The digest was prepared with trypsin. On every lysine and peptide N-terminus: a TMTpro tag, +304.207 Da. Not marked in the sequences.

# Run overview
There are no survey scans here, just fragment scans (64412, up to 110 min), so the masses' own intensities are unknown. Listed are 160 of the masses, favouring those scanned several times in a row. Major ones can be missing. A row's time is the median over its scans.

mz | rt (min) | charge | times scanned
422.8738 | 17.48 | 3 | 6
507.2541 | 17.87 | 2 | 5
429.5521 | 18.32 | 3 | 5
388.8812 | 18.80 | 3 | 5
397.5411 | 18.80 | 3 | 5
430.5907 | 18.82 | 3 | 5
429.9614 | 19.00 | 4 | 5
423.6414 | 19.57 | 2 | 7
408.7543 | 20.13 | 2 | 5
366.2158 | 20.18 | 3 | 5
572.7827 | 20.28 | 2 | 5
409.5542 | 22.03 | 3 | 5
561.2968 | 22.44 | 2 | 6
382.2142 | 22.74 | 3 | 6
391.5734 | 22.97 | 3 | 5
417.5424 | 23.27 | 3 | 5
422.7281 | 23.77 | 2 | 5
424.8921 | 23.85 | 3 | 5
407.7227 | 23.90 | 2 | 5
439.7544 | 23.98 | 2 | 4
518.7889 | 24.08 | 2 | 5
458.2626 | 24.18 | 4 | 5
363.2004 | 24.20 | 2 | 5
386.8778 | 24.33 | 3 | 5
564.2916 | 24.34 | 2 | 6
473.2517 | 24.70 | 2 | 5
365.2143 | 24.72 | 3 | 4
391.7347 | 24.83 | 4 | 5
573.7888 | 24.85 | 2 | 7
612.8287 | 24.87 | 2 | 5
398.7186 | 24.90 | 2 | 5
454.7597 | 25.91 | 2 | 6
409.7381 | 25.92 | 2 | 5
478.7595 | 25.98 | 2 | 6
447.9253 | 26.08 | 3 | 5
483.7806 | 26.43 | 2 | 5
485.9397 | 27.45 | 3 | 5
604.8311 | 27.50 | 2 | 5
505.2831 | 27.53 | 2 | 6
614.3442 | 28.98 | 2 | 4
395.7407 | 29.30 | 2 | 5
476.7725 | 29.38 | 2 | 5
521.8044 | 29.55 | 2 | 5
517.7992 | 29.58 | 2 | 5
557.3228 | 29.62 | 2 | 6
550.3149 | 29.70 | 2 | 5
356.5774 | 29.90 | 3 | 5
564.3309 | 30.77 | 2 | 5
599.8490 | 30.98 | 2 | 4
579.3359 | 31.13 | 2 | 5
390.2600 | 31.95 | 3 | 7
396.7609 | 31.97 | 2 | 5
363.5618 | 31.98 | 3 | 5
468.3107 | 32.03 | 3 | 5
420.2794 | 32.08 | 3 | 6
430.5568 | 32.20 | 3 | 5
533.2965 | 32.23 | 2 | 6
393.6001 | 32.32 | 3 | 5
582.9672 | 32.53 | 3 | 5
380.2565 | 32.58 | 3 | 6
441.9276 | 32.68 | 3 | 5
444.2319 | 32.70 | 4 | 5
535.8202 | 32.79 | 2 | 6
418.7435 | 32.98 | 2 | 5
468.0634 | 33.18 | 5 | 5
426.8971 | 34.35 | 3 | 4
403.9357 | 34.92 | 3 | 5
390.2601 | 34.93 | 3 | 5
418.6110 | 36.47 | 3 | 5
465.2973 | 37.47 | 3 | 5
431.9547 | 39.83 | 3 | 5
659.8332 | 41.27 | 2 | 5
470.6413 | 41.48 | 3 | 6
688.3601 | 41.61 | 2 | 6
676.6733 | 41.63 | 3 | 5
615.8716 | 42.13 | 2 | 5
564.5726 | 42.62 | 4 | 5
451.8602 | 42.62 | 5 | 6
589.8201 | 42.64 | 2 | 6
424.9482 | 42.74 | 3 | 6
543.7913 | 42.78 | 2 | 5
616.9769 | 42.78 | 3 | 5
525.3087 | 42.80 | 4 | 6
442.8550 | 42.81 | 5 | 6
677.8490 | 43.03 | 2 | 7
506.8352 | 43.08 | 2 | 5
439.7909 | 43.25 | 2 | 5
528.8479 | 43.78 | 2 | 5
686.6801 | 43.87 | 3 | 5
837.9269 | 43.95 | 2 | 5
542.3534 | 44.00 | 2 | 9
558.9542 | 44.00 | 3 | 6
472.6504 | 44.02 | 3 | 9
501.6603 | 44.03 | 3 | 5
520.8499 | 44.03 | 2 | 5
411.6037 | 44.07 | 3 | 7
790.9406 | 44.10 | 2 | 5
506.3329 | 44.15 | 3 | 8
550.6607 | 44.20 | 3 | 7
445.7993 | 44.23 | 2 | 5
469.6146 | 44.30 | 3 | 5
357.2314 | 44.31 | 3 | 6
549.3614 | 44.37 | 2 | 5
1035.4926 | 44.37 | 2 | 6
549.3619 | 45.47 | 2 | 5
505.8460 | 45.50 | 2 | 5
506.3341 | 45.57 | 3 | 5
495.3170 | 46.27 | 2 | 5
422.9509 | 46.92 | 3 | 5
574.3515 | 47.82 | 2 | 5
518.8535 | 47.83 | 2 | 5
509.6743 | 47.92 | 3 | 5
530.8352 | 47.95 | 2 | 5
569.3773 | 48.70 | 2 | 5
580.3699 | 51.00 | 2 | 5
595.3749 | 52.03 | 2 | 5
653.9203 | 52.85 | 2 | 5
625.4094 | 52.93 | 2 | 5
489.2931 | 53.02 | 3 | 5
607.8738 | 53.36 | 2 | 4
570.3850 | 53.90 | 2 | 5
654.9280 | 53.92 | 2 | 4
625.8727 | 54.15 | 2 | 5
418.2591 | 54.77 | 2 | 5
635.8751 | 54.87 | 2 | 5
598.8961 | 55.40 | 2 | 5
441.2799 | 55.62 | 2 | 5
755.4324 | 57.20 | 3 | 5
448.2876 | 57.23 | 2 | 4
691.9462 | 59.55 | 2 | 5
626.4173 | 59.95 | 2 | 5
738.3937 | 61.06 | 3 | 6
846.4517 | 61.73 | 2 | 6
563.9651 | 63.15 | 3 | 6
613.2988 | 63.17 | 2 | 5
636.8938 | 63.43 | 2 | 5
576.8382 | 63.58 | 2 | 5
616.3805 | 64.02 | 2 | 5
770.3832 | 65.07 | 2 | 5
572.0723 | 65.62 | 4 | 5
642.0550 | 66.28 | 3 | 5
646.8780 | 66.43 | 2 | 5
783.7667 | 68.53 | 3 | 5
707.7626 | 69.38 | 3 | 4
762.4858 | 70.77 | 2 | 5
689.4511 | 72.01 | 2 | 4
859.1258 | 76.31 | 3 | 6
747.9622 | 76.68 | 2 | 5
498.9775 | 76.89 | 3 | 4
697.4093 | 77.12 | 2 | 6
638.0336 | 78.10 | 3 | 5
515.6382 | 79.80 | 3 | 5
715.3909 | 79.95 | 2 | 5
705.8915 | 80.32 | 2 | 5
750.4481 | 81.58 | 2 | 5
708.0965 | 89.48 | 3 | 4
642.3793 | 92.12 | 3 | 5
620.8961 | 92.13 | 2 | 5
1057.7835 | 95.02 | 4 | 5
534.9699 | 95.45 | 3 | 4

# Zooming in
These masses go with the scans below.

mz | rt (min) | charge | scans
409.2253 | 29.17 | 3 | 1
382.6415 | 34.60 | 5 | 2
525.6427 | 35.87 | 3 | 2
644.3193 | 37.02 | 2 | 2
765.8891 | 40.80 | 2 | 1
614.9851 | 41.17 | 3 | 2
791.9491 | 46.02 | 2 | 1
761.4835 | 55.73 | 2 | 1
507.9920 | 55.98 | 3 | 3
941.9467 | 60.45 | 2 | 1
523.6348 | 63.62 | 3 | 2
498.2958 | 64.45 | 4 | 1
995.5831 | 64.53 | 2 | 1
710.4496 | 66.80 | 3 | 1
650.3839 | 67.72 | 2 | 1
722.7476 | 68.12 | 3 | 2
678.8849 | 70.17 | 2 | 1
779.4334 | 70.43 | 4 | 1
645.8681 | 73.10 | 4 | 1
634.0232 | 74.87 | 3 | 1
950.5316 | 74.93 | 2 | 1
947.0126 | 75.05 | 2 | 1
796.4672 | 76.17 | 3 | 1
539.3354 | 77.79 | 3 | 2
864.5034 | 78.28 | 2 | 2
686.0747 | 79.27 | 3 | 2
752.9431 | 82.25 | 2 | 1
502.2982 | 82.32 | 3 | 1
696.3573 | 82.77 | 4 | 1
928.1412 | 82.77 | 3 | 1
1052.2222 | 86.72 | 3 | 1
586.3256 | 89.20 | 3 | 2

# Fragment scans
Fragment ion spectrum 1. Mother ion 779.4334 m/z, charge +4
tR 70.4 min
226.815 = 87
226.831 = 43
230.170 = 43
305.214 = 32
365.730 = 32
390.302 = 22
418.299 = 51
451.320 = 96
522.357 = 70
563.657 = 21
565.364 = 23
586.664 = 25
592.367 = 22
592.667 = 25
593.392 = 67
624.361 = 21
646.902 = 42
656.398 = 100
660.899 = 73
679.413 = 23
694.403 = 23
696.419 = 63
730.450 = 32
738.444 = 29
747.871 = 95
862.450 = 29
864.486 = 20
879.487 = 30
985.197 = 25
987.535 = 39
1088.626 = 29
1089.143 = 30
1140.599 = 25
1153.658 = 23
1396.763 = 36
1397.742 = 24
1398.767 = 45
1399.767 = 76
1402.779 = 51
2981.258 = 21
Assignment: GKLEFHAPAESIYGFEHAAK
Probability correct: 0.90
Runners-up: none
Assignments:
| m/z | ion |
|---|---|
| 451.320 | y1 |
| 522.357 | y2 |
| 593.392 | y3 |
| 730.450 | y4 |
| 365.730 | y4++ |
| 862.450 | y13++ |
| 592.367 | b5++ |
| 660.899 | b6++ |
| 696.419 | b7++ |
| 563.657 | b10+++ |
| 592.667 | b11+++ |
| 879.487 | b11-H2O++ |
| 305.214 | tag ion |

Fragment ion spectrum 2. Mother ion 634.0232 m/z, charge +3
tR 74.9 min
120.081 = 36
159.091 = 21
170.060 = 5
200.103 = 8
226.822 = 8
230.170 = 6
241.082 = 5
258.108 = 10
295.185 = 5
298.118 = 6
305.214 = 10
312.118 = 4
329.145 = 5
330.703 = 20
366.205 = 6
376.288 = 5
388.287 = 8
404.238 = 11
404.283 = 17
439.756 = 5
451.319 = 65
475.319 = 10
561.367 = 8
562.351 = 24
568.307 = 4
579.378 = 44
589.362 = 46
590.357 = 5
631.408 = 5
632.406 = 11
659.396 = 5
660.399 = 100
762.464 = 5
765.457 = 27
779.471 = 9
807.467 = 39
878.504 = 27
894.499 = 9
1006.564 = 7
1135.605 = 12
Assignment: VANAFAQEWQK
Probability correct: 0.99
Runners-up: none
Assignments:
| m/z | ion |
|---|---|
| 451.319 | y1 |
| 579.378 | y2 |
| 765.457 | y3 |
| 894.499 | y4 |
| 404.283 | b1 |
| 475.319 | b2 |
| 589.362 | b3 |
| 660.399 | b4 |
| 807.467 | b5 |
| 878.504 | b6 |
| 1006.564 | b7 |
| 1135.605 | b8 |
| 562.351 | y2-NH3 |
| 376.288 | a1 |
| 561.367 | a3 |
| 632.406 | a4 |
| 779.471 | a5 |
| 200.103 | internal-AQ |
| 258.108 | internal-QE |
| 329.145 | internal-AQE |
| 120.081 | immonium F |
| 159.091 | immonium W |
| 305.214 | tag ion |

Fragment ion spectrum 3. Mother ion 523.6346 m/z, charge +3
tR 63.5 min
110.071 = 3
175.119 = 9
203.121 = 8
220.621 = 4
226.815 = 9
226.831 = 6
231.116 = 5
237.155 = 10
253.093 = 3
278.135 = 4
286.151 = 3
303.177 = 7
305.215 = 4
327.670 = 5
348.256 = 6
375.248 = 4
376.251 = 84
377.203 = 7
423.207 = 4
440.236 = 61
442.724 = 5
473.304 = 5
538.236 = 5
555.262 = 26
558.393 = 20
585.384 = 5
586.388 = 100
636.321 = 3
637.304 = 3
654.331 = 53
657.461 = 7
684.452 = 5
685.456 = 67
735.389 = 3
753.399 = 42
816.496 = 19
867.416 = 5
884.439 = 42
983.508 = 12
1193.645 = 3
Assignment: APLVMVVDHQR
Probability correct: 0.99
Runners-up: none
Assignments:
| m/z | ion |
|---|---|
| 175.119 | y1 |
| 303.177 | y2 |
| 440.236 | y3 |
| 220.621 | y3++ |
| 555.262 | y4 |
| 278.135 | y4++ |
| 654.331 | y5 |
| 327.670 | y5++ |
| 753.399 | y6 |
| 377.203 | y6++ |
| 884.439 | y7 |
| 442.724 | y7++ |
| 983.508 | y8 |
| 1193.645 | y10 |
| 376.251 | b1 |
| 473.304 | b2 |
| 586.388 | b3 |
| 685.456 | b4 |
| 816.496 | b5 |
| 286.151 | y2-NH3 |
| 423.207 | y3-NH3 |
| 538.236 | y4-NH3 |
| 636.321 | y5-H2O |
| 637.304 | y5-NH3 |
| 735.389 | y6-H2O |
| 867.416 | y7-NH3 |
| 348.256 | a1 |
| 558.393 | a3 |
| 657.461 | a4 |
| 203.121 | internal-VM-CO |
| 231.116 | internal-VM |
| 253.093 | internal-DH |
| 110.071 | immonium H |
| 305.215 | tag ion |

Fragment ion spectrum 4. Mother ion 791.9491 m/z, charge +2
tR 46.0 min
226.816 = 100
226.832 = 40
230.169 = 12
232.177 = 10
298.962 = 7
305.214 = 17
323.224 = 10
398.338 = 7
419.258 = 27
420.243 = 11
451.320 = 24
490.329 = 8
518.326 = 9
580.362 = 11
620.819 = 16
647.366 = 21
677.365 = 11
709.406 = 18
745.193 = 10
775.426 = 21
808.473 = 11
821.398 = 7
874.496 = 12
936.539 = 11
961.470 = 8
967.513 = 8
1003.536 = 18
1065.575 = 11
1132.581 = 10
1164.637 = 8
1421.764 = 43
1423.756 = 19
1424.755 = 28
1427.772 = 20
Assignment: NVEQVEEK
Probability correct: 0.99
Runners-up: none
Assignments:
| m/z | ion |
|---|---|
| 451.320 | y1 |
| 580.362 | y2 |
| 709.406 | y3 |
| 808.473 | y4 |
| 936.539 | y5 |
| 1065.575 | y6 |
| 1164.637 | y7 |
| 419.258 | b1 |
| 518.326 | b2 |
| 647.366 | b3 |
| 775.426 | b4 |
| 874.496 | b5 |
| 1003.536 | b6 |
| 1132.581 | b7 |
| 490.329 | a2 |
| 305.214 | tag ion |

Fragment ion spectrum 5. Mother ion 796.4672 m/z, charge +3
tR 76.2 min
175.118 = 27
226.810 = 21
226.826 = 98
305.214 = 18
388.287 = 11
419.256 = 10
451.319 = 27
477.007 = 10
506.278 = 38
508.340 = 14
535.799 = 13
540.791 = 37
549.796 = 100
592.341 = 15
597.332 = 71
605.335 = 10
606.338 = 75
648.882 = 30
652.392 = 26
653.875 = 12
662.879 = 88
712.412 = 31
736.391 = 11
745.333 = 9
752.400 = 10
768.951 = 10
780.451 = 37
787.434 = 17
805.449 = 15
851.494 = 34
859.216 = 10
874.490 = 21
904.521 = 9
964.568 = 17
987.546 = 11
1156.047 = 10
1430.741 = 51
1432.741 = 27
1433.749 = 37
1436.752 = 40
Assignment: AVVNGEHSLLVLAGAGSGK
Probability correct: 0.99
Runners-up: none
Assignments:
| m/z | ion |
|---|---|
| 451.319 | y1 |
| 508.340 | y2 |
| 652.392 | y4 |
| 780.451 | y6 |
| 851.494 | y7 |
| 964.568 | y8 |
| 605.335 | y16+++ |
| 874.490 | b6 |
| 506.278 | b7++ |
| 549.796 | b8++ |
| 606.338 | b9++ |
| 662.879 | b10++ |
| 712.412 | b11++ |
| 768.951 | b12++ |
| 540.791 | b8-H2O++ |
| 597.332 | b9-H2O++ |
| 653.875 | b10-H2O++ |
| 305.214 | tag ion |

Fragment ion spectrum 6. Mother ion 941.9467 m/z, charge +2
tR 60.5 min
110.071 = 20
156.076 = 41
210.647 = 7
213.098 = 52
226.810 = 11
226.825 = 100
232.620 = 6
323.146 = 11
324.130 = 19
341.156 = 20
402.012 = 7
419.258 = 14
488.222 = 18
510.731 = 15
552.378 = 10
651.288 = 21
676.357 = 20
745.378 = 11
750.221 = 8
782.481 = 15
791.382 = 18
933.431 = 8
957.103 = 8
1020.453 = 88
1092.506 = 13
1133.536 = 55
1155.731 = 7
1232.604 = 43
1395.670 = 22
Assignment: NEQDGGDLVYFQGH
Probability correct: 0.99
Runners-up: none
Assignments:
| m/z | ion |
|---|---|
| 156.076 | y1 |
| 213.098 | y2 |
| 341.156 | y3 |
| 488.222 | y4 |
| 651.288 | y5 |
| 1092.506 | y10 |
| 419.258 | b1 |
| 676.357 | b3 |
| 791.382 | b4 |
| 1020.453 | b7 |
| 1133.536 | b8 |
| 1232.604 | b9 |
| 1395.670 | b10 |
| 323.146 | y3-H2O |
| 324.130 | y3-NH3 |
| 933.431 | prec-NH3++ |
| 110.071 | immonium H |

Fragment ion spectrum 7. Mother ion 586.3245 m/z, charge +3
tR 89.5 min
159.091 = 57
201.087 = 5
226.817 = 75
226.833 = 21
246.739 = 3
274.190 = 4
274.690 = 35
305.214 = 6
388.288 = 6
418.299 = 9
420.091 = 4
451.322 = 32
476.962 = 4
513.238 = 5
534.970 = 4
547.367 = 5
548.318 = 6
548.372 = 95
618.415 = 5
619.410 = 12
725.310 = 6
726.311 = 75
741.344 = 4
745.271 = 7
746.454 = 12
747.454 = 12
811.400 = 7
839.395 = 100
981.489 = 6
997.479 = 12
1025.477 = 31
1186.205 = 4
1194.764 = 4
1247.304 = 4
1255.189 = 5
Assignment: not identified

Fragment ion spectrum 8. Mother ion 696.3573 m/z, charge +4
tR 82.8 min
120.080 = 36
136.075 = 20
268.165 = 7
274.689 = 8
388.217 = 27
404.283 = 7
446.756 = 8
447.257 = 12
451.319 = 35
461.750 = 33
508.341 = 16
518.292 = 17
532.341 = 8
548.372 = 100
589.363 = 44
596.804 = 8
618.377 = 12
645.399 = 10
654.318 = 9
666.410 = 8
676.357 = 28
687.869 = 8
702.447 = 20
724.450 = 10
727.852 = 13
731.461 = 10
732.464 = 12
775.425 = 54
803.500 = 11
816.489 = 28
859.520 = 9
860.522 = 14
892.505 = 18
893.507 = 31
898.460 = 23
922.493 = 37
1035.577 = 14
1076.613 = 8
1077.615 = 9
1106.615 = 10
Assignment: VGAGINYTTFFDNGFNDHGK
Probability correct: 0.99
Runners-up: none
Assignments:
| m/z | ion |
|---|---|
| 451.319 | y1 |
| 508.341 | y2 |
| 645.399 | y3 |
| 596.804 | y8++ |
| 654.318 | y9++ |
| 727.852 | y10++ |
| 404.283 | b1 |
| 532.341 | b3 |
| 589.363 | b4 |
| 702.447 | b5 |
| 816.489 | b6 |
| 120.080 | immonium F |
| 136.075 | immonium Y |

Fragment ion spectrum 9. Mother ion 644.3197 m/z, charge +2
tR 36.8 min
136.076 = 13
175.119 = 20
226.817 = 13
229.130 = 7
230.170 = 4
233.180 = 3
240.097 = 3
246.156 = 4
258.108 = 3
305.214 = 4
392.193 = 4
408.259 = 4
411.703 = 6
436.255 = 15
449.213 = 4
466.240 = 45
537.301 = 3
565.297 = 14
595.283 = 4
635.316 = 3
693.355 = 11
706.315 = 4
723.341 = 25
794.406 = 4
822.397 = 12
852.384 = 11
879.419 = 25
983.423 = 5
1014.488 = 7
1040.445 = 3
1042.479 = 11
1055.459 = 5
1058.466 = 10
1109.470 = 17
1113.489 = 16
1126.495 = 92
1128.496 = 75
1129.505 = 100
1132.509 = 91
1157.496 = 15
Assignment: MEQEGYAR
Probability correct: 0.99
Runners-up: none
Assignments:
| m/z | ion |
|---|---|
| 175.119 | y1 |
| 246.156 | y2 |
| 466.240 | y4 |
| 595.283 | y5 |
| 723.341 | y6 |
| 852.384 | y7 |
| 436.255 | b1 |
| 565.297 | b2 |
| 693.355 | b3 |
| 822.397 | b4 |
| 879.419 | b5 |
| 1042.479 | b6 |
| 229.130 | y2-NH3 |
| 392.193 | y3-NH3 |
| 449.213 | y4-NH3 |
| 706.315 | y6-NH3 |
| 408.259 | a1 |
| 537.301 | a2 |
| 794.406 | a4 |
| 1014.488 | a6 |
| 635.316 | prec-H2O++ |
| 136.076 | immonium Y |
| 305.214 | tag ion |

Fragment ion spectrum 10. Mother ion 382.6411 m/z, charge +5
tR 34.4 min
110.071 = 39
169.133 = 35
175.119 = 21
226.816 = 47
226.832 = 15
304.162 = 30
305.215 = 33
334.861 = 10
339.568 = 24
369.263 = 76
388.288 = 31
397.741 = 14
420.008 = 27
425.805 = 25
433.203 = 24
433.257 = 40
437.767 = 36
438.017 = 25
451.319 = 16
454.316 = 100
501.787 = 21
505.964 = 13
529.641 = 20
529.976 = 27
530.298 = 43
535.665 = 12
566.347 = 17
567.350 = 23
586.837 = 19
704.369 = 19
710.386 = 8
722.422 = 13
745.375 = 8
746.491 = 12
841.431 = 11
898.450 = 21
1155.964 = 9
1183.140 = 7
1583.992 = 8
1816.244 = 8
Assignment: KLGHKQ(+0.98)ER
Probability correct: 0.99
Runners-up: none
Assignments:
| m/z | ion |
|---|---|
| 175.119 | y1 |
| 304.162 | y2 |
| 433.203 | y3 |
| 433.257 | y4++ |
| 501.787 | y5++ |
| 334.861 | y5+++ |
| 530.298 | y6++ |
| 586.837 | y7++ |
| 369.263 | b1++ |
| 425.805 | b2++ |
| 454.316 | b3++ |
| 110.071 | immonium H |
| 305.215 | tag ion |

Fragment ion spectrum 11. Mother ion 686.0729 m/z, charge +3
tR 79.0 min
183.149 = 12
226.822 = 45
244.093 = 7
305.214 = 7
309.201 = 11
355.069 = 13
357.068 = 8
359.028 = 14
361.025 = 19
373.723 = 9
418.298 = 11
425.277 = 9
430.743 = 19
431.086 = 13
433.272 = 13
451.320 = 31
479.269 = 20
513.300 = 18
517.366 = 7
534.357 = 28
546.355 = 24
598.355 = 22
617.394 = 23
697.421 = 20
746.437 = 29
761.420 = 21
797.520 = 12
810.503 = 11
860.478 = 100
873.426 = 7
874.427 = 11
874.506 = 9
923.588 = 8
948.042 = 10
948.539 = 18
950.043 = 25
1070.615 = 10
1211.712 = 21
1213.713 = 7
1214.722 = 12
Assignment: LYQQLAADLKER
Probability correct: 0.60
Runners-up: none
Assignments:
| m/z | ion |
|---|---|
| 425.277 | y4++ |
| 418.298 | b1 |
| 305.214 | tag ion |
Likely also present: QIAENPILLYM(+15.99)K (3+, m/z 686.40): y1 451.320, b2 546.355, y2 598.355, b3 617.394, b4 746.437, y3 761.420, b5 860.478, y4 874.506, b7 1070.615

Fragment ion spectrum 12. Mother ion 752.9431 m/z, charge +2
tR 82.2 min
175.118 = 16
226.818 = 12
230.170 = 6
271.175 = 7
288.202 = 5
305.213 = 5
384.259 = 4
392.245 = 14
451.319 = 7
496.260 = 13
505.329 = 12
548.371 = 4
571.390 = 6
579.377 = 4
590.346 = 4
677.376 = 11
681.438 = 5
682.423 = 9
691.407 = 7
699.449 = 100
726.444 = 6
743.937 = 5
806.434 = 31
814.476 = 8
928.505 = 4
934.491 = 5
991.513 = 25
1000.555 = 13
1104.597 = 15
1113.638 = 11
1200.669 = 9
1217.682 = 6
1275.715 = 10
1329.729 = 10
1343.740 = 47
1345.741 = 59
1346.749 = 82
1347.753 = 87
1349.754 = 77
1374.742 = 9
Assignment: SLWDQGIILR
Probability correct: 0.99
Runners-up: none
Assignments:
| m/z | ion |
|---|---|
| 175.118 | y1 |
| 288.202 | y2 |
| 571.390 | y5 |
| 699.449 | y6 |
| 814.476 | y7 |
| 1000.555 | y8 |
| 1113.638 | y9 |
| 392.245 | b1 |
| 505.329 | b2 |
| 691.407 | b3 |
| 806.434 | b4 |
| 934.491 | b5 |
| 991.513 | b6 |
| 1104.597 | b7 |
| 1217.682 | b8 |
| 271.175 | y2-NH3 |
| 384.259 | y3-NH3 |
| 682.423 | y6-NH3 |
| 743.937 | prec-H2O++ |
| 305.213 | tag ion |

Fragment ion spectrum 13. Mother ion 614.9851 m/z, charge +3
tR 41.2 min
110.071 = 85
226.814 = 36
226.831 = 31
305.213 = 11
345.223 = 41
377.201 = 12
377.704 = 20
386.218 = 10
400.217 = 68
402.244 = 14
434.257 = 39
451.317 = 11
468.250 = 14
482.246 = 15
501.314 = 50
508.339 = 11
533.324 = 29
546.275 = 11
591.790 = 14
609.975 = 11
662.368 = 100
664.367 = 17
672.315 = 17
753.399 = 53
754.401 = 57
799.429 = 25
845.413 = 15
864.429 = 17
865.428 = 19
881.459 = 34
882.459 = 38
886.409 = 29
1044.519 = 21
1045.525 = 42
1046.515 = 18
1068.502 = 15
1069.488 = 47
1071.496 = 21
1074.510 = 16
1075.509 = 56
Assignment: EVEHYQHDVLNR
Probability correct: 0.99
Runners-up: none
Assignments:
| m/z | ion |
|---|---|
| 402.244 | y3 |
| 501.314 | y4 |
| 753.399 | y6 |
| 377.201 | y6++ |
| 881.459 | y7 |
| 1044.519 | y8 |
| 434.257 | b1 |
| 533.324 | b2 |
| 662.368 | b3 |
| 799.429 | b4 |
| 400.217 | b4++ |
| 864.429 | y7-NH3 |
| 110.071 | immonium H |
| 305.213 | tag ion |
| 882.459 | y7 isotope |

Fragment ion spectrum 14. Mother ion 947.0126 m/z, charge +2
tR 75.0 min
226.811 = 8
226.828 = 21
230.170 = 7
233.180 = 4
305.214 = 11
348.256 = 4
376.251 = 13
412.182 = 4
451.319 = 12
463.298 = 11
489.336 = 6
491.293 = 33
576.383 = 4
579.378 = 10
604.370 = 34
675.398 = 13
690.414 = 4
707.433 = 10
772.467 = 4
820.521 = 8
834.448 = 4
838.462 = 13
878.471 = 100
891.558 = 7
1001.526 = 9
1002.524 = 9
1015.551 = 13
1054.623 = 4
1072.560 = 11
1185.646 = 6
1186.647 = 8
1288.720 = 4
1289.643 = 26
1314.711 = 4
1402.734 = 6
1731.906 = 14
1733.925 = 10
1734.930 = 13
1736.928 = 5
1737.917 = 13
Assignment: WLPAAGDPQYITTR
Probability correct: 0.90
Runners-up: none
Assignments:
| m/z | ion |
|---|---|
| 878.471 | y7 |
| 1289.643 | y12 |
| 1402.734 | y13 |
| 491.293 | b1 |
| 772.467 | b4 |
| 1015.551 | b7 |
| 463.298 | a1 |
| 576.383 | a2 |
| 412.182 | internal-PAAGD |
| 305.214 | tag ion |
Likely also present: ALDAYYALQQK (2+, m/z 946.54): y1 451.319, b2 489.336, y2 579.378, b4 675.398, y3 707.433, y4 820.521, b5 838.462, y5 891.558, b6 1001.526, y6 1054.623, b7 1072.560, b8 1185.646, y8 1288.720

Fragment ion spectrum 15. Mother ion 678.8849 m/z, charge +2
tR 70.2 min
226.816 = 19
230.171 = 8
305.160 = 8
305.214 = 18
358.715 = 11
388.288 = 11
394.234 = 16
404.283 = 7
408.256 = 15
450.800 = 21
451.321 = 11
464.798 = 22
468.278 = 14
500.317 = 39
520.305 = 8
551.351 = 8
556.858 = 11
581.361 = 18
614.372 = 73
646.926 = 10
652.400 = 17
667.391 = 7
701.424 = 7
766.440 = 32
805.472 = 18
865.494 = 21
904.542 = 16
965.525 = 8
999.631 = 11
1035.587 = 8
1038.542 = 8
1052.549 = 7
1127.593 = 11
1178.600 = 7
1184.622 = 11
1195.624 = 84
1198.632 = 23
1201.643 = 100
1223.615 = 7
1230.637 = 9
Assignment: SQITAVMFR
Probability correct: 0.90
Runners-up: none
Assignments:
| m/z | ion |
|---|---|
| 965.525 | y8 |
| 520.305 | b2 |
| 805.472 | b5 |
| 904.542 | b6 |
| 1035.587 | b7 |
| 305.160 | y2-NH3 |
| 305.214 | tag ion |

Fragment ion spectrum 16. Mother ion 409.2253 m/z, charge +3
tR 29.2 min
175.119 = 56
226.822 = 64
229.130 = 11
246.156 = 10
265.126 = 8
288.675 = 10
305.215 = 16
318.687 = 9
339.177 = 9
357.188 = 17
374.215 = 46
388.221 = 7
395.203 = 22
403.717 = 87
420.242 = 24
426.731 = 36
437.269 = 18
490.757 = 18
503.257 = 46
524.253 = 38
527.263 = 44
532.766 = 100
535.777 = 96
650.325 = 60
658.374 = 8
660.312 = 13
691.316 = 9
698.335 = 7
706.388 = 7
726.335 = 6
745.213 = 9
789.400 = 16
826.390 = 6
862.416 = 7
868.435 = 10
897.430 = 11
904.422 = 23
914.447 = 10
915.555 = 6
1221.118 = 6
Assignment: DRFEQAR
Probability correct: 0.99
Runners-up: none
Assignments:
| m/z | ion |
|---|---|
| 175.119 | y1 |
| 246.156 | y2 |
| 374.215 | y3 |
| 503.257 | y4 |
| 650.325 | y5 |
| 403.717 | y6++ |
| 420.242 | b1 |
| 288.675 | b2++ |
| 426.731 | b4++ |
| 490.757 | b5++ |
| 229.130 | y2-NH3 |
| 357.188 | y3-NH3 |
| 789.400 | y6-NH3 |
| 395.203 | y6-NH3++ |
| 706.388 | b3-NH3 |
| 305.215 | tag ion |

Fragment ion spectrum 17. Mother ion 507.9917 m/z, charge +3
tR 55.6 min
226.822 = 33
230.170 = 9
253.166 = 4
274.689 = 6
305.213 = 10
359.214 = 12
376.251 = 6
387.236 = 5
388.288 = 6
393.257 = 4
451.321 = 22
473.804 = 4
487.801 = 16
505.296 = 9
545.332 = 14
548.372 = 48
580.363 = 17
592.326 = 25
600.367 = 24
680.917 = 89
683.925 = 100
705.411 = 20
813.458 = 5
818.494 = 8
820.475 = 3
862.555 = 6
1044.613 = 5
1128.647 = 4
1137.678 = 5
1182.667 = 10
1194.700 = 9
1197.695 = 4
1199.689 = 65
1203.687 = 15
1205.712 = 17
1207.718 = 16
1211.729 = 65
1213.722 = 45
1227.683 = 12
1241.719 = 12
Assignment: AESLLRPK
Probability correct: 0.99
Runners-up: none
Assignments:
| m/z | ion |
|---|---|
| 451.321 | y1 |
| 548.372 | y2 |
| 274.689 | y2++ |
| 376.251 | b1 |
| 505.296 | b2 |
| 592.326 | b3 |
| 705.411 | b4 |
| 818.494 | b5 |
| 487.801 | b6++ |
| 305.213 | tag ion |

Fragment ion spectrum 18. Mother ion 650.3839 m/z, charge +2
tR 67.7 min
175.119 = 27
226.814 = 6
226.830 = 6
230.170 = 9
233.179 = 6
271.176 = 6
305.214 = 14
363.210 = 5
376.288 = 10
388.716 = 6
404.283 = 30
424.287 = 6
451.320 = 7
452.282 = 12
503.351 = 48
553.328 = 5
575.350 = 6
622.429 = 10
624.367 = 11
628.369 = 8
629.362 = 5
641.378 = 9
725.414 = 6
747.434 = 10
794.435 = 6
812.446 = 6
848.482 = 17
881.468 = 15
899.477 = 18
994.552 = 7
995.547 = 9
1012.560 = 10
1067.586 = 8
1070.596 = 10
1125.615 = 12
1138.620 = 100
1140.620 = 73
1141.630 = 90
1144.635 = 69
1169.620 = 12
Assignment: FTATSSLLR
Probability correct: 0.99
Runners-up: none
Assignments:
| m/z | ion |
|---|---|
| 175.119 | y1 |
| 575.350 | y5 |
| 747.434 | y7 |
| 848.482 | y8 |
| 452.282 | b1 |
| 553.328 | b2 |
| 624.367 | b3 |
| 725.414 | b4 |
| 812.446 | b5 |
| 899.477 | b6 |
| 1012.560 | b7 |
| 271.176 | y2-NH3 |
| 794.435 | b5-H2O |
| 881.468 | b6-H2O |
| 994.552 | b7-H2O |
| 424.287 | a1 |
| 641.378 | prec-H2O++ |
| 305.214 | tag ion |

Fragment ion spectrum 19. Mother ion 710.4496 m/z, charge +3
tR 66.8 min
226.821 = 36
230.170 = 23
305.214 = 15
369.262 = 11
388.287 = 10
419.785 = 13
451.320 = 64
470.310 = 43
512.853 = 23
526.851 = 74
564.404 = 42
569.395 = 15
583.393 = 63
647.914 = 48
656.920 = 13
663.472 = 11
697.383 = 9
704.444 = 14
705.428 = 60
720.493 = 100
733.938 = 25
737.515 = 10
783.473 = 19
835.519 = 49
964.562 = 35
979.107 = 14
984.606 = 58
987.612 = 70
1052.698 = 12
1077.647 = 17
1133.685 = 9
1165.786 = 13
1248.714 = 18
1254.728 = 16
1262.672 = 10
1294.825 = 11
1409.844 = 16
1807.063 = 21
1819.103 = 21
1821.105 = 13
Assignment: KTTLIEN(+0.98)GVLK
Probability correct: 0.99
Runners-up: none
Assignments:
| m/z | ion |
|---|---|
| 451.320 | y1 |
| 564.404 | y2 |
| 663.472 | y3 |
| 720.493 | y4 |
| 835.519 | y5 |
| 964.562 | y6 |
| 1077.647 | y7 |
| 737.515 | b1 |
| 369.262 | b1++ |
| 419.785 | b2++ |
| 470.310 | b3++ |
| 1052.698 | b4 |
| 526.851 | b4++ |
| 1165.786 | b5 |
| 583.393 | b5++ |
| 1294.825 | b6 |
| 647.914 | b6++ |
| 1409.844 | b7 |
| 705.428 | b7++ |
| 733.938 | b8++ |
| 783.473 | b9++ |
| 704.444 | prec-H2O+++ |
| 305.214 | tag ion |

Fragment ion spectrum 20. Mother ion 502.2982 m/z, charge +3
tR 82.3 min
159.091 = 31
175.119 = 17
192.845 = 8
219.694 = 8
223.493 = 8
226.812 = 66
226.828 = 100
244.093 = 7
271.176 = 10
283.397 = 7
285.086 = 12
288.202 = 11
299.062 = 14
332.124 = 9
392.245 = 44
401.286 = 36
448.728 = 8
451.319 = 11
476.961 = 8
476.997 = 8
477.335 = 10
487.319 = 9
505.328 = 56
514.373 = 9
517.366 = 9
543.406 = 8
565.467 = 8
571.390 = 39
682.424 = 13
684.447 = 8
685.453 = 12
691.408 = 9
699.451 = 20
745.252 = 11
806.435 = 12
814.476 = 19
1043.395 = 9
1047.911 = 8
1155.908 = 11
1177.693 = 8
The same neutral mass as scan 12, in a different charge state and at about the same time. Shared peaks include that scan's b2, b3, b4, y1, y2, y5, y6 and y7.
Assignment: SLWDQGIILR
Probability correct: 0.99
Runners-up: none
Assignments:
| m/z | ion |
|---|---|
| 175.119 | y1 |
| 288.202 | y2 |
| 401.286 | y3 |
| 514.373 | y4 |
| 571.390 | y5 |
| 699.451 | y6 |
| 814.476 | y7 |
| 392.245 | b1 |
| 505.328 | b2 |
| 691.408 | b3 |
| 806.435 | b4 |
| 271.176 | y2-NH3 |
| 682.424 | y6-NH3 |
| 487.319 | b2-H2O |
| 477.335 | a2 |
| 244.093 | internal-DQ |
| 159.091 | immonium W |

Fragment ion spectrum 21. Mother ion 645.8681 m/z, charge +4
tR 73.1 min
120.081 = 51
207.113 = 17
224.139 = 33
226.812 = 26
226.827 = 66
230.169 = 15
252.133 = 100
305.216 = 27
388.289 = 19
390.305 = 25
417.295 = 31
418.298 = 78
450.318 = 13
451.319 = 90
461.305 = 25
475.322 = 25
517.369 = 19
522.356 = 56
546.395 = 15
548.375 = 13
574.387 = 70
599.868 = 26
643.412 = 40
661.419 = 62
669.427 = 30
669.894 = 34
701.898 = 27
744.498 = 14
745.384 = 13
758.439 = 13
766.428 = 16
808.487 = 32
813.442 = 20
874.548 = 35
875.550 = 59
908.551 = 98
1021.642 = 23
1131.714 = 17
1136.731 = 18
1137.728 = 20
Assignment: IGVSFQELGM(+15.99)KDEAK
Probability correct: 0.99
Runners-up: none
Assignments:
| m/z | ion |
|---|---|
| 451.319 | y1 |
| 522.356 | y2 |
| 766.428 | y4 |
| 599.868 | y5++ |
| 701.898 | y7++ |
| 758.439 | y8++ |
| 418.298 | b1 |
| 475.322 | b2 |
| 574.387 | b3 |
| 661.419 | b4 |
| 808.487 | b5 |
| 669.894 | y7-CH4SO++ |
| 643.412 | b4-H2O |
| 390.305 | a1 |
| 546.395 | a3 |
| 120.081 | immonium F |
| 305.216 | tag ion |

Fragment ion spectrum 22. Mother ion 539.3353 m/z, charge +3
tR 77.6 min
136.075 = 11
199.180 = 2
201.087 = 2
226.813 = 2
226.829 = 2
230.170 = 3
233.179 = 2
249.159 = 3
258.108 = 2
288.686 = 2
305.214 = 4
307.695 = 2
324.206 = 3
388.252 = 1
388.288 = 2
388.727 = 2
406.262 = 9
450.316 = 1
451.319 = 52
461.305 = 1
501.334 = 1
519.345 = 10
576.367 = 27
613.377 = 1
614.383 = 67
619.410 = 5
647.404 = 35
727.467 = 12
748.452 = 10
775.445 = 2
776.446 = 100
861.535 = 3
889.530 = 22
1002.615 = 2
Assignment: TLGAELLYK
Probability correct: 0.99
Runners-up: none
Assignments:
| m/z | ion |
|---|---|
| 451.319 | y1 |
| 614.383 | y2 |
| 307.695 | y2++ |
| 727.467 | y3 |
| 406.262 | b1 |
| 519.345 | b2 |
| 576.367 | b3 |
| 647.404 | b4 |
| 776.446 | b5 |
| 889.530 | b6 |
| 1002.615 | b7 |
| 501.334 | b2-H2O |
| 619.410 | a4 |
| 748.452 | a5 |
| 861.535 | a6 |
| 201.087 | internal-AE |
| 258.108 | internal-GAE |
| 136.075 | immonium Y |
| 305.214 | tag ion |

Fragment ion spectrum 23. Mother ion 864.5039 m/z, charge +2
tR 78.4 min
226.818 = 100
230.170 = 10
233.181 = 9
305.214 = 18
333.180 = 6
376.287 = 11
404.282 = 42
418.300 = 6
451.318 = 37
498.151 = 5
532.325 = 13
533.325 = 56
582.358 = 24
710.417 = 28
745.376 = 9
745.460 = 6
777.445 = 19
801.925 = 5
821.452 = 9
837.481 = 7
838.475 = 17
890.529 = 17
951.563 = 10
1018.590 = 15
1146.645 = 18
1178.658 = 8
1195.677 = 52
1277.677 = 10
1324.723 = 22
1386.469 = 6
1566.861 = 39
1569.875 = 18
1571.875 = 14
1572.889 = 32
Assignment: VEPFLQQMK
Probability correct: 0.99
Runners-up: none
Assignments:
| m/z | ion |
|---|---|
| 451.318 | y1 |
| 582.358 | y2 |
| 710.417 | y3 |
| 838.475 | y4 |
| 951.563 | y5 |
| 1195.677 | y7 |
| 1324.723 | y8 |
| 404.282 | b1 |
| 533.325 | b2 |
| 777.445 | b4 |
| 890.529 | b5 |
| 1018.590 | b6 |
| 1146.645 | b7 |
| 1277.677 | b8 |
| 821.452 | y4-NH3 |
| 1178.658 | y7-NH3 |
| 376.287 | a1 |
| 305.214 | tag ion |

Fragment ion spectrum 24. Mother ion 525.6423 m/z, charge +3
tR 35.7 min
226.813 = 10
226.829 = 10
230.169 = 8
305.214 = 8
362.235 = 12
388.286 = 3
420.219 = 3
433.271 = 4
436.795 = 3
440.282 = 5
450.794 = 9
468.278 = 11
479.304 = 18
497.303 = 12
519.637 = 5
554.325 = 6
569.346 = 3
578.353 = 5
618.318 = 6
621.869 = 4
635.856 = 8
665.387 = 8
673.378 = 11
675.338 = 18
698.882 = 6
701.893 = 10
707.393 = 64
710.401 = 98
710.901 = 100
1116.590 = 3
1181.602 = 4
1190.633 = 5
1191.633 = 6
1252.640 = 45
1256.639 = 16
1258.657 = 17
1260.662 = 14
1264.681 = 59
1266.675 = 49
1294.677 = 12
Assignment: YKGPTSSAR
Probability correct: 0.90
Runners-up: none
Assignments:
| m/z | ion |
|---|---|
| 420.219 | y4 |
| 618.318 | y6 |
| 675.338 | y7 |
| 554.325 | y8++ |
| 468.278 | b1 |
| 450.794 | b2++ |
| 479.304 | b3++ |
| 578.353 | b5++ |
| 621.869 | b6++ |
| 665.387 | b7++ |
| 569.346 | b5-H2O++ |
| 440.282 | a1 |
| 519.637 | prec-H2O+++ |
| 305.214 | tag ion |

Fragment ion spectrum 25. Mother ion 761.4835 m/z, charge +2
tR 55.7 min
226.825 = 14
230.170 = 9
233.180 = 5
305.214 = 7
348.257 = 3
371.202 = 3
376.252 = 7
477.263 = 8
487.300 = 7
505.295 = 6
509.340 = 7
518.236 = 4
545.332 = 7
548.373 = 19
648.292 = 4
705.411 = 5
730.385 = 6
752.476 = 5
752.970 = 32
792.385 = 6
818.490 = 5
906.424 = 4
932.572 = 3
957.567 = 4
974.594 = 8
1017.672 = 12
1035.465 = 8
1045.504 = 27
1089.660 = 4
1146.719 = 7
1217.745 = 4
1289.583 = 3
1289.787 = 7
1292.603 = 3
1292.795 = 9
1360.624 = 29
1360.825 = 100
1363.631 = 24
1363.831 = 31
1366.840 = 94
Same neutral mass as scan 17, at another charge and at about the same time. Shared peaks include scan 17's b1, b2, b4, b5 and y2.
Assignment: AESLLRPK
Probability correct: 0.99
Runners-up: none
Assignments:
| m/z | ion |
|---|---|
| 548.373 | y2 |
| 1017.672 | y6 |
| 509.340 | y6++ |
| 1146.719 | y7 |
| 376.252 | b1 |
| 505.295 | b2 |
| 705.411 | b4 |
| 818.490 | b5 |
| 974.594 | b6 |
| 957.567 | b6-NH3 |
| 348.257 | a1 |
| 752.476 | prec-H2O++ |
| 752.970 | prec-NH3++ |
| 305.214 | tag ion |

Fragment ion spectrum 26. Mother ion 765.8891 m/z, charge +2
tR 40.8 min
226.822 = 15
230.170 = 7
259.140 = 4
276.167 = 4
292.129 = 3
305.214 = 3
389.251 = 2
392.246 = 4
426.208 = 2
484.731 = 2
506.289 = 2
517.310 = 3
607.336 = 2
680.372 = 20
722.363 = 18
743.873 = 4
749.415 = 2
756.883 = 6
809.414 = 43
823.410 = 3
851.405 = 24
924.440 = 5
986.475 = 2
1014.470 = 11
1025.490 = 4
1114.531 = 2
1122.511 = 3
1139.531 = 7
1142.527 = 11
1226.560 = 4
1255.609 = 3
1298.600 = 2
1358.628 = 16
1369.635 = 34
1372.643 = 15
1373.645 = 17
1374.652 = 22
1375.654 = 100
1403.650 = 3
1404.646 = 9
Assignment: SNTDEYQITR
Probability correct: 0.99
Runners-up: none
Assignments:
| m/z | ion |
|---|---|
| 276.167 | y2 |
| 389.251 | y3 |
| 517.310 | y4 |
| 680.372 | y5 |
| 809.414 | y6 |
| 924.440 | y7 |
| 1025.490 | y8 |
| 1139.531 | y9 |
| 392.246 | b1 |
| 506.289 | b2 |
| 607.336 | b3 |
| 722.363 | b4 |
| 851.405 | b5 |
| 1014.470 | b6 |
| 1142.527 | b7 |
| 1255.609 | b8 |
| 259.140 | y2-NH3 |
| 1122.511 | y9-NH3 |
| 823.410 | a5 |
| 986.475 | a6 |
| 1114.531 | a7 |
| 756.883 | prec-H2O++ |
| 305.214 | tag ion |

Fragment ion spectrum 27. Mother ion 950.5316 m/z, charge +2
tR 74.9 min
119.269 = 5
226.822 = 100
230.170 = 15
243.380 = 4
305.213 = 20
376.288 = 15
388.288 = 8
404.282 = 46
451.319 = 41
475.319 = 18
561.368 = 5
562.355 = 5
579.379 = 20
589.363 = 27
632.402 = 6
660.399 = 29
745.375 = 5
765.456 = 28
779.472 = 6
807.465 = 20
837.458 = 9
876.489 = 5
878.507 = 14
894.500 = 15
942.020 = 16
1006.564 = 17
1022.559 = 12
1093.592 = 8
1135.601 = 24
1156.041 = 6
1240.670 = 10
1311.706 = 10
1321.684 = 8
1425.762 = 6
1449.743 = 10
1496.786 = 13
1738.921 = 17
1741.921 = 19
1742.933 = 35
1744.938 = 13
The same neutral mass as scan 2, at another charge and at about the same time. Recurring here: scan 2's b5, b6, b7, b8, y1, y2, y3 and y4.
Assignment: VANAFAQEWQK
Probability correct: 0.99
Runners-up: none
Assignments:
| m/z | ion |
|---|---|
| 451.319 | y1 |
| 579.379 | y2 |
| 765.456 | y3 |
| 894.500 | y4 |
| 1022.559 | y5 |
| 1093.592 | y6 |
| 1240.670 | y7 |
| 1311.706 | y8 |
| 1496.786 | y10 |
| 404.282 | b1 |
| 475.319 | b2 |
| 589.363 | b3 |
| 660.399 | b4 |
| 807.465 | b5 |
| 878.507 | b6 |
| 1006.564 | b7 |
| 1135.601 | b8 |
| 1321.684 | b9 |
| 1449.743 | b10 |
| 562.355 | y2-NH3 |
| 876.489 | y4-H2O |
| 376.288 | a1 |
| 561.368 | a3 |
| 632.402 | a4 |
| 779.472 | a5 |
| 942.020 | prec-NH3++ |
| 305.213 | tag ion |

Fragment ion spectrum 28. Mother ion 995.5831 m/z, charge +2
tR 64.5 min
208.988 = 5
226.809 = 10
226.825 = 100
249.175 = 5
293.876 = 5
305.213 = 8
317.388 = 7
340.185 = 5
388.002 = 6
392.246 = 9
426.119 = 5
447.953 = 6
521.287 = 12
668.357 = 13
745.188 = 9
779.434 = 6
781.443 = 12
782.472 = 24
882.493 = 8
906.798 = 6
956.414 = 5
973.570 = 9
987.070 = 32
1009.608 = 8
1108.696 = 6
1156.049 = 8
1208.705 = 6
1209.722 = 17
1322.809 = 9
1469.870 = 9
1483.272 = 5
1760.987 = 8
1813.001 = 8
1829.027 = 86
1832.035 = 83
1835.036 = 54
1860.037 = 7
Assignment: SEFITVARPYAK
Probability correct: 0.99
Runners-up: none
Assignments:
| m/z | ion |
|---|---|
| 782.472 | y4 |
| 1009.608 | y6 |
| 1108.696 | y7 |
| 1209.722 | y8 |
| 1322.809 | y9 |
| 1469.870 | y10 |
| 392.246 | b1 |
| 521.287 | b2 |
| 668.357 | b3 |
| 781.443 | b4 |
| 882.493 | b5 |
| 1208.705 | b8 |
| 987.070 | prec-NH3++ |
| 305.213 | tag ion |

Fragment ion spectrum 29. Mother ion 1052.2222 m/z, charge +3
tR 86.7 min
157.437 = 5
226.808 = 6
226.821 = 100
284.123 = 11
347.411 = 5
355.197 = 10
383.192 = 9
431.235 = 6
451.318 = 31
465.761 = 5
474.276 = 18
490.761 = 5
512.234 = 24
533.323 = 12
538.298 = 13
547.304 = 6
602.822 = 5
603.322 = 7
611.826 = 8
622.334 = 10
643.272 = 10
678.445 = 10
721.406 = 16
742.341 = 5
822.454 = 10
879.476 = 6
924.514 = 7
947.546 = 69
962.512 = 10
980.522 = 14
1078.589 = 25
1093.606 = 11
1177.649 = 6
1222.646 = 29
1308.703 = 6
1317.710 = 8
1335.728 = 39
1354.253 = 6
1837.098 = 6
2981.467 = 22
Assignment: TTDVTGTIELPEGVEMVMPGDNIK
Probability correct: 0.99
Runners-up: none
Assignments:
| m/z | ion |
|---|---|
| 451.318 | y1 |
| 678.445 | y3 |
| 947.546 | y6 |
| 474.276 | y6++ |
| 1078.589 | y7 |
| 1177.649 | y8 |
| 1308.703 | y9 |
| 622.334 | b3 |
| 721.406 | b4 |
| 822.454 | b5 |
| 879.476 | b6 |
| 980.522 | b7 |
| 1093.606 | b8 |
| 1222.646 | b9 |
| 1335.728 | b10 |
| 465.761 | y6-NH3++ |
| 962.512 | b7-H2O |
| 1317.710 | b10-H2O |
| 284.123 | internal-PEG |
| 383.192 | internal-PEGV |
| 512.234 | internal-PEGVE |
| 643.272 | internal-PEGVEM |

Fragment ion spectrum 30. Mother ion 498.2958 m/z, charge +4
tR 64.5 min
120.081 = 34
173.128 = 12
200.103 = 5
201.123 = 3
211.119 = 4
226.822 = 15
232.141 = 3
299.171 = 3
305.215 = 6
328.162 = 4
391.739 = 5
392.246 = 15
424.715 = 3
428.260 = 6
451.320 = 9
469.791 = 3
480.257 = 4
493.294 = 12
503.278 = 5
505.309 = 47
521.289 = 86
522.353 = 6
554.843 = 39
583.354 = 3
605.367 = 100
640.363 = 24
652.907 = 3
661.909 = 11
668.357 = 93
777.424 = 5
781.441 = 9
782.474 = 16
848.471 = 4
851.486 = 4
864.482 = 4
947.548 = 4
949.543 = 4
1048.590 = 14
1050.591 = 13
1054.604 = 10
Same neutral mass as scan 28, in a different charge state and at about the same time. Shared peaks include that scan's b1, b2, b3, b4 and y4.
Assignment: SEFITVARPYAK
Probability correct: 0.99
Runners-up: none
Assignments:
| m/z | ion |
|---|---|
| 451.320 | y1 |
| 522.353 | y2 |
| 782.474 | y4 |
| 391.739 | y4++ |
| 469.791 | y5++ |
| 505.309 | y6++ |
| 554.843 | y7++ |
| 605.367 | y8++ |
| 661.909 | y9++ |
| 392.246 | b1 |
| 521.289 | b2 |
| 668.357 | b3 |
| 781.441 | b4 |
| 652.907 | y9-H2O++ |
| 503.278 | b2-H2O |
| 864.482 | b5-H2O |
| 493.294 | a2 |
| 640.363 | a3 |
| 173.128 | internal-TV-CO |
| 201.123 | internal-TV |
| 428.260 | internal-TVAR |
| 120.081 | immonium F |
| 305.215 | tag ion |

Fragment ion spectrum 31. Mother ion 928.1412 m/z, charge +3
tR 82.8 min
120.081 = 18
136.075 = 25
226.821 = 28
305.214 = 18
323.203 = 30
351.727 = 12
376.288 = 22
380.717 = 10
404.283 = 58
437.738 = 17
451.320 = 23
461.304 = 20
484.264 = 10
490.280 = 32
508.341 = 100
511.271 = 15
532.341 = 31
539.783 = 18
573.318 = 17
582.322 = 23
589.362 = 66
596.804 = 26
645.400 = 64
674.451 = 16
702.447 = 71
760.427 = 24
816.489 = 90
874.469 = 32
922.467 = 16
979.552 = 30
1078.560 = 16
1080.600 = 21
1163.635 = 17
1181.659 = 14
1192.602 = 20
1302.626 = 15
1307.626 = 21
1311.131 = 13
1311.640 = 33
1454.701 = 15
Same neutral mass as scan 8, in a different charge state and at about the same time. Shared peaks include that scan's b3, b4, b5, b6, y1, y2, y3 and y8++.
Assignment: VGAGINYTTFFDNGFNDHGK
Probability correct: 0.99
Runners-up: none
Assignments:
| m/z | ion |
|---|---|
| 451.320 | y1 |
| 508.341 | y2 |
| 645.400 | y3 |
| 323.203 | y3++ |
| 760.427 | y4 |
| 380.717 | y4++ |
| 874.469 | y5 |
| 437.738 | y5++ |
| 511.271 | y6++ |
| 1078.560 | y7 |
| 539.783 | y7++ |
| 1192.602 | y8 |
| 596.804 | y8++ |
| 1307.626 | y9 |
| 1454.701 | y10 |
| 404.283 | b1 |
| 461.304 | b2 |
| 532.341 | b3 |
| 589.362 | b4 |
| 702.447 | b5 |
| 816.489 | b6 |
| 979.552 | b7 |
| 1080.600 | b8 |
| 1163.635 | b9-H2O |
| 376.288 | a1 |
| 674.451 | a5 |
| 922.467 | prec-NH3+++ |
| 120.081 | immonium F |
| 136.075 | immonium Y |
| 305.214 | tag ion |

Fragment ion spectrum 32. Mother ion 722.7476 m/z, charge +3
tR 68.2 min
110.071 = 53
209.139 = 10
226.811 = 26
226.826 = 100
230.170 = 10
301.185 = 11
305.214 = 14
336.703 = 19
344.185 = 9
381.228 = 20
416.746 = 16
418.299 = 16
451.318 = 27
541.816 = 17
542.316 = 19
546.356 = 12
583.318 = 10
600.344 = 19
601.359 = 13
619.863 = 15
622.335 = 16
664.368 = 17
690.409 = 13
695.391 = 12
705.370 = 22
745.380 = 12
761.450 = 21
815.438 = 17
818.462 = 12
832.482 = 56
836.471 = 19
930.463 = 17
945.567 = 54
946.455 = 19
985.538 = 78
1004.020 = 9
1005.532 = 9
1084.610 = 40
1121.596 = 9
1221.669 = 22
Assignment: NLSAAALHVGLSQPQLSR
Probability correct: 0.98
Runners-up: none
Assignments:
| m/z | ion |
|---|---|
| 600.344 | y5 |
| 815.438 | y7 |
| 985.538 | y9 |
| 1084.610 | y10 |
| 1221.669 | y11 |
| 690.409 | b4 |
| 761.450 | b5 |
| 832.482 | b6 |
| 945.567 | b7 |
| 541.816 | b8++ |
| 619.863 | b10++ |
| 583.318 | y5-NH3 |
| 601.359 | b3-H2O |
| 110.071 | immonium H |
| 305.214 | tag ion |
| 542.316 | b8++ isotope |
Likely also present: DTTTIIDGVGEESAIQGR (3+, m/z 722.71): b3 622.335, b5 836.471, y9 946.455, b8 1121.596

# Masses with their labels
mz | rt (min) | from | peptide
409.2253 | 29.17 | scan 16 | DRFEQAR
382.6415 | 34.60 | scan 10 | KLGHKQ(+0.98)ER
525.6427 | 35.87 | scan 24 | YKGPTSSAR
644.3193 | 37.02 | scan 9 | MEQEGYAR
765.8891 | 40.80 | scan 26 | SNTDEYQITR
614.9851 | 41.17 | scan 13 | EVEHYQHDVLNR
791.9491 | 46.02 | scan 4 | NVEQVEEK
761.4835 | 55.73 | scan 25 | AESLLRPK
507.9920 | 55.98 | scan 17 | AESLLRPK
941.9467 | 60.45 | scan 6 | NEQDGGDLVYFQGH
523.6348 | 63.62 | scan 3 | APLVMVVDHQR
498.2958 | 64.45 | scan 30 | SEFITVARPYAK
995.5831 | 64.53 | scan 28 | SEFITVARPYAK
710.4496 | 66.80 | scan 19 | KTTLIEN(+0.98)GVLK
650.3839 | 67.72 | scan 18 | FTATSSLLR
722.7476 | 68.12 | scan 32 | NLSAAALHVGLSQPQLSR
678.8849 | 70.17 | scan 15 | SQITAVMFR
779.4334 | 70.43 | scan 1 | GKLEFHAPAESIYGFEHAAK
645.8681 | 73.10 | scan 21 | IGVSFQELGM(+15.99)KDEAK
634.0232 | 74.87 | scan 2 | VANAFAQEWQK
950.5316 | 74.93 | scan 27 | VANAFAQEWQK
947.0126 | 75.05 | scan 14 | WLPAAGDPQYITTR
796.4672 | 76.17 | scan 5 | AVVNGEHSLLVLAGAGSGK
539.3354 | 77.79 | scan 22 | TLGAELLYK
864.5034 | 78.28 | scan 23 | VEPFLQQMK
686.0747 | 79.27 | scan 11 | LYQQLAADLKER (uncertain)
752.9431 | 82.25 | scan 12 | SLWDQGIILR
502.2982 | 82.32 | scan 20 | SLWDQGIILR
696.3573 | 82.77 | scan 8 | VGAGINYTTFFDNGFNDHGK
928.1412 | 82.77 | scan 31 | VGAGINYTTFFDNGFNDHGK
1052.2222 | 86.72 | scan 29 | TTDVTGTIELPEGVEMVMPGDNIK
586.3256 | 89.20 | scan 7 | unlabelled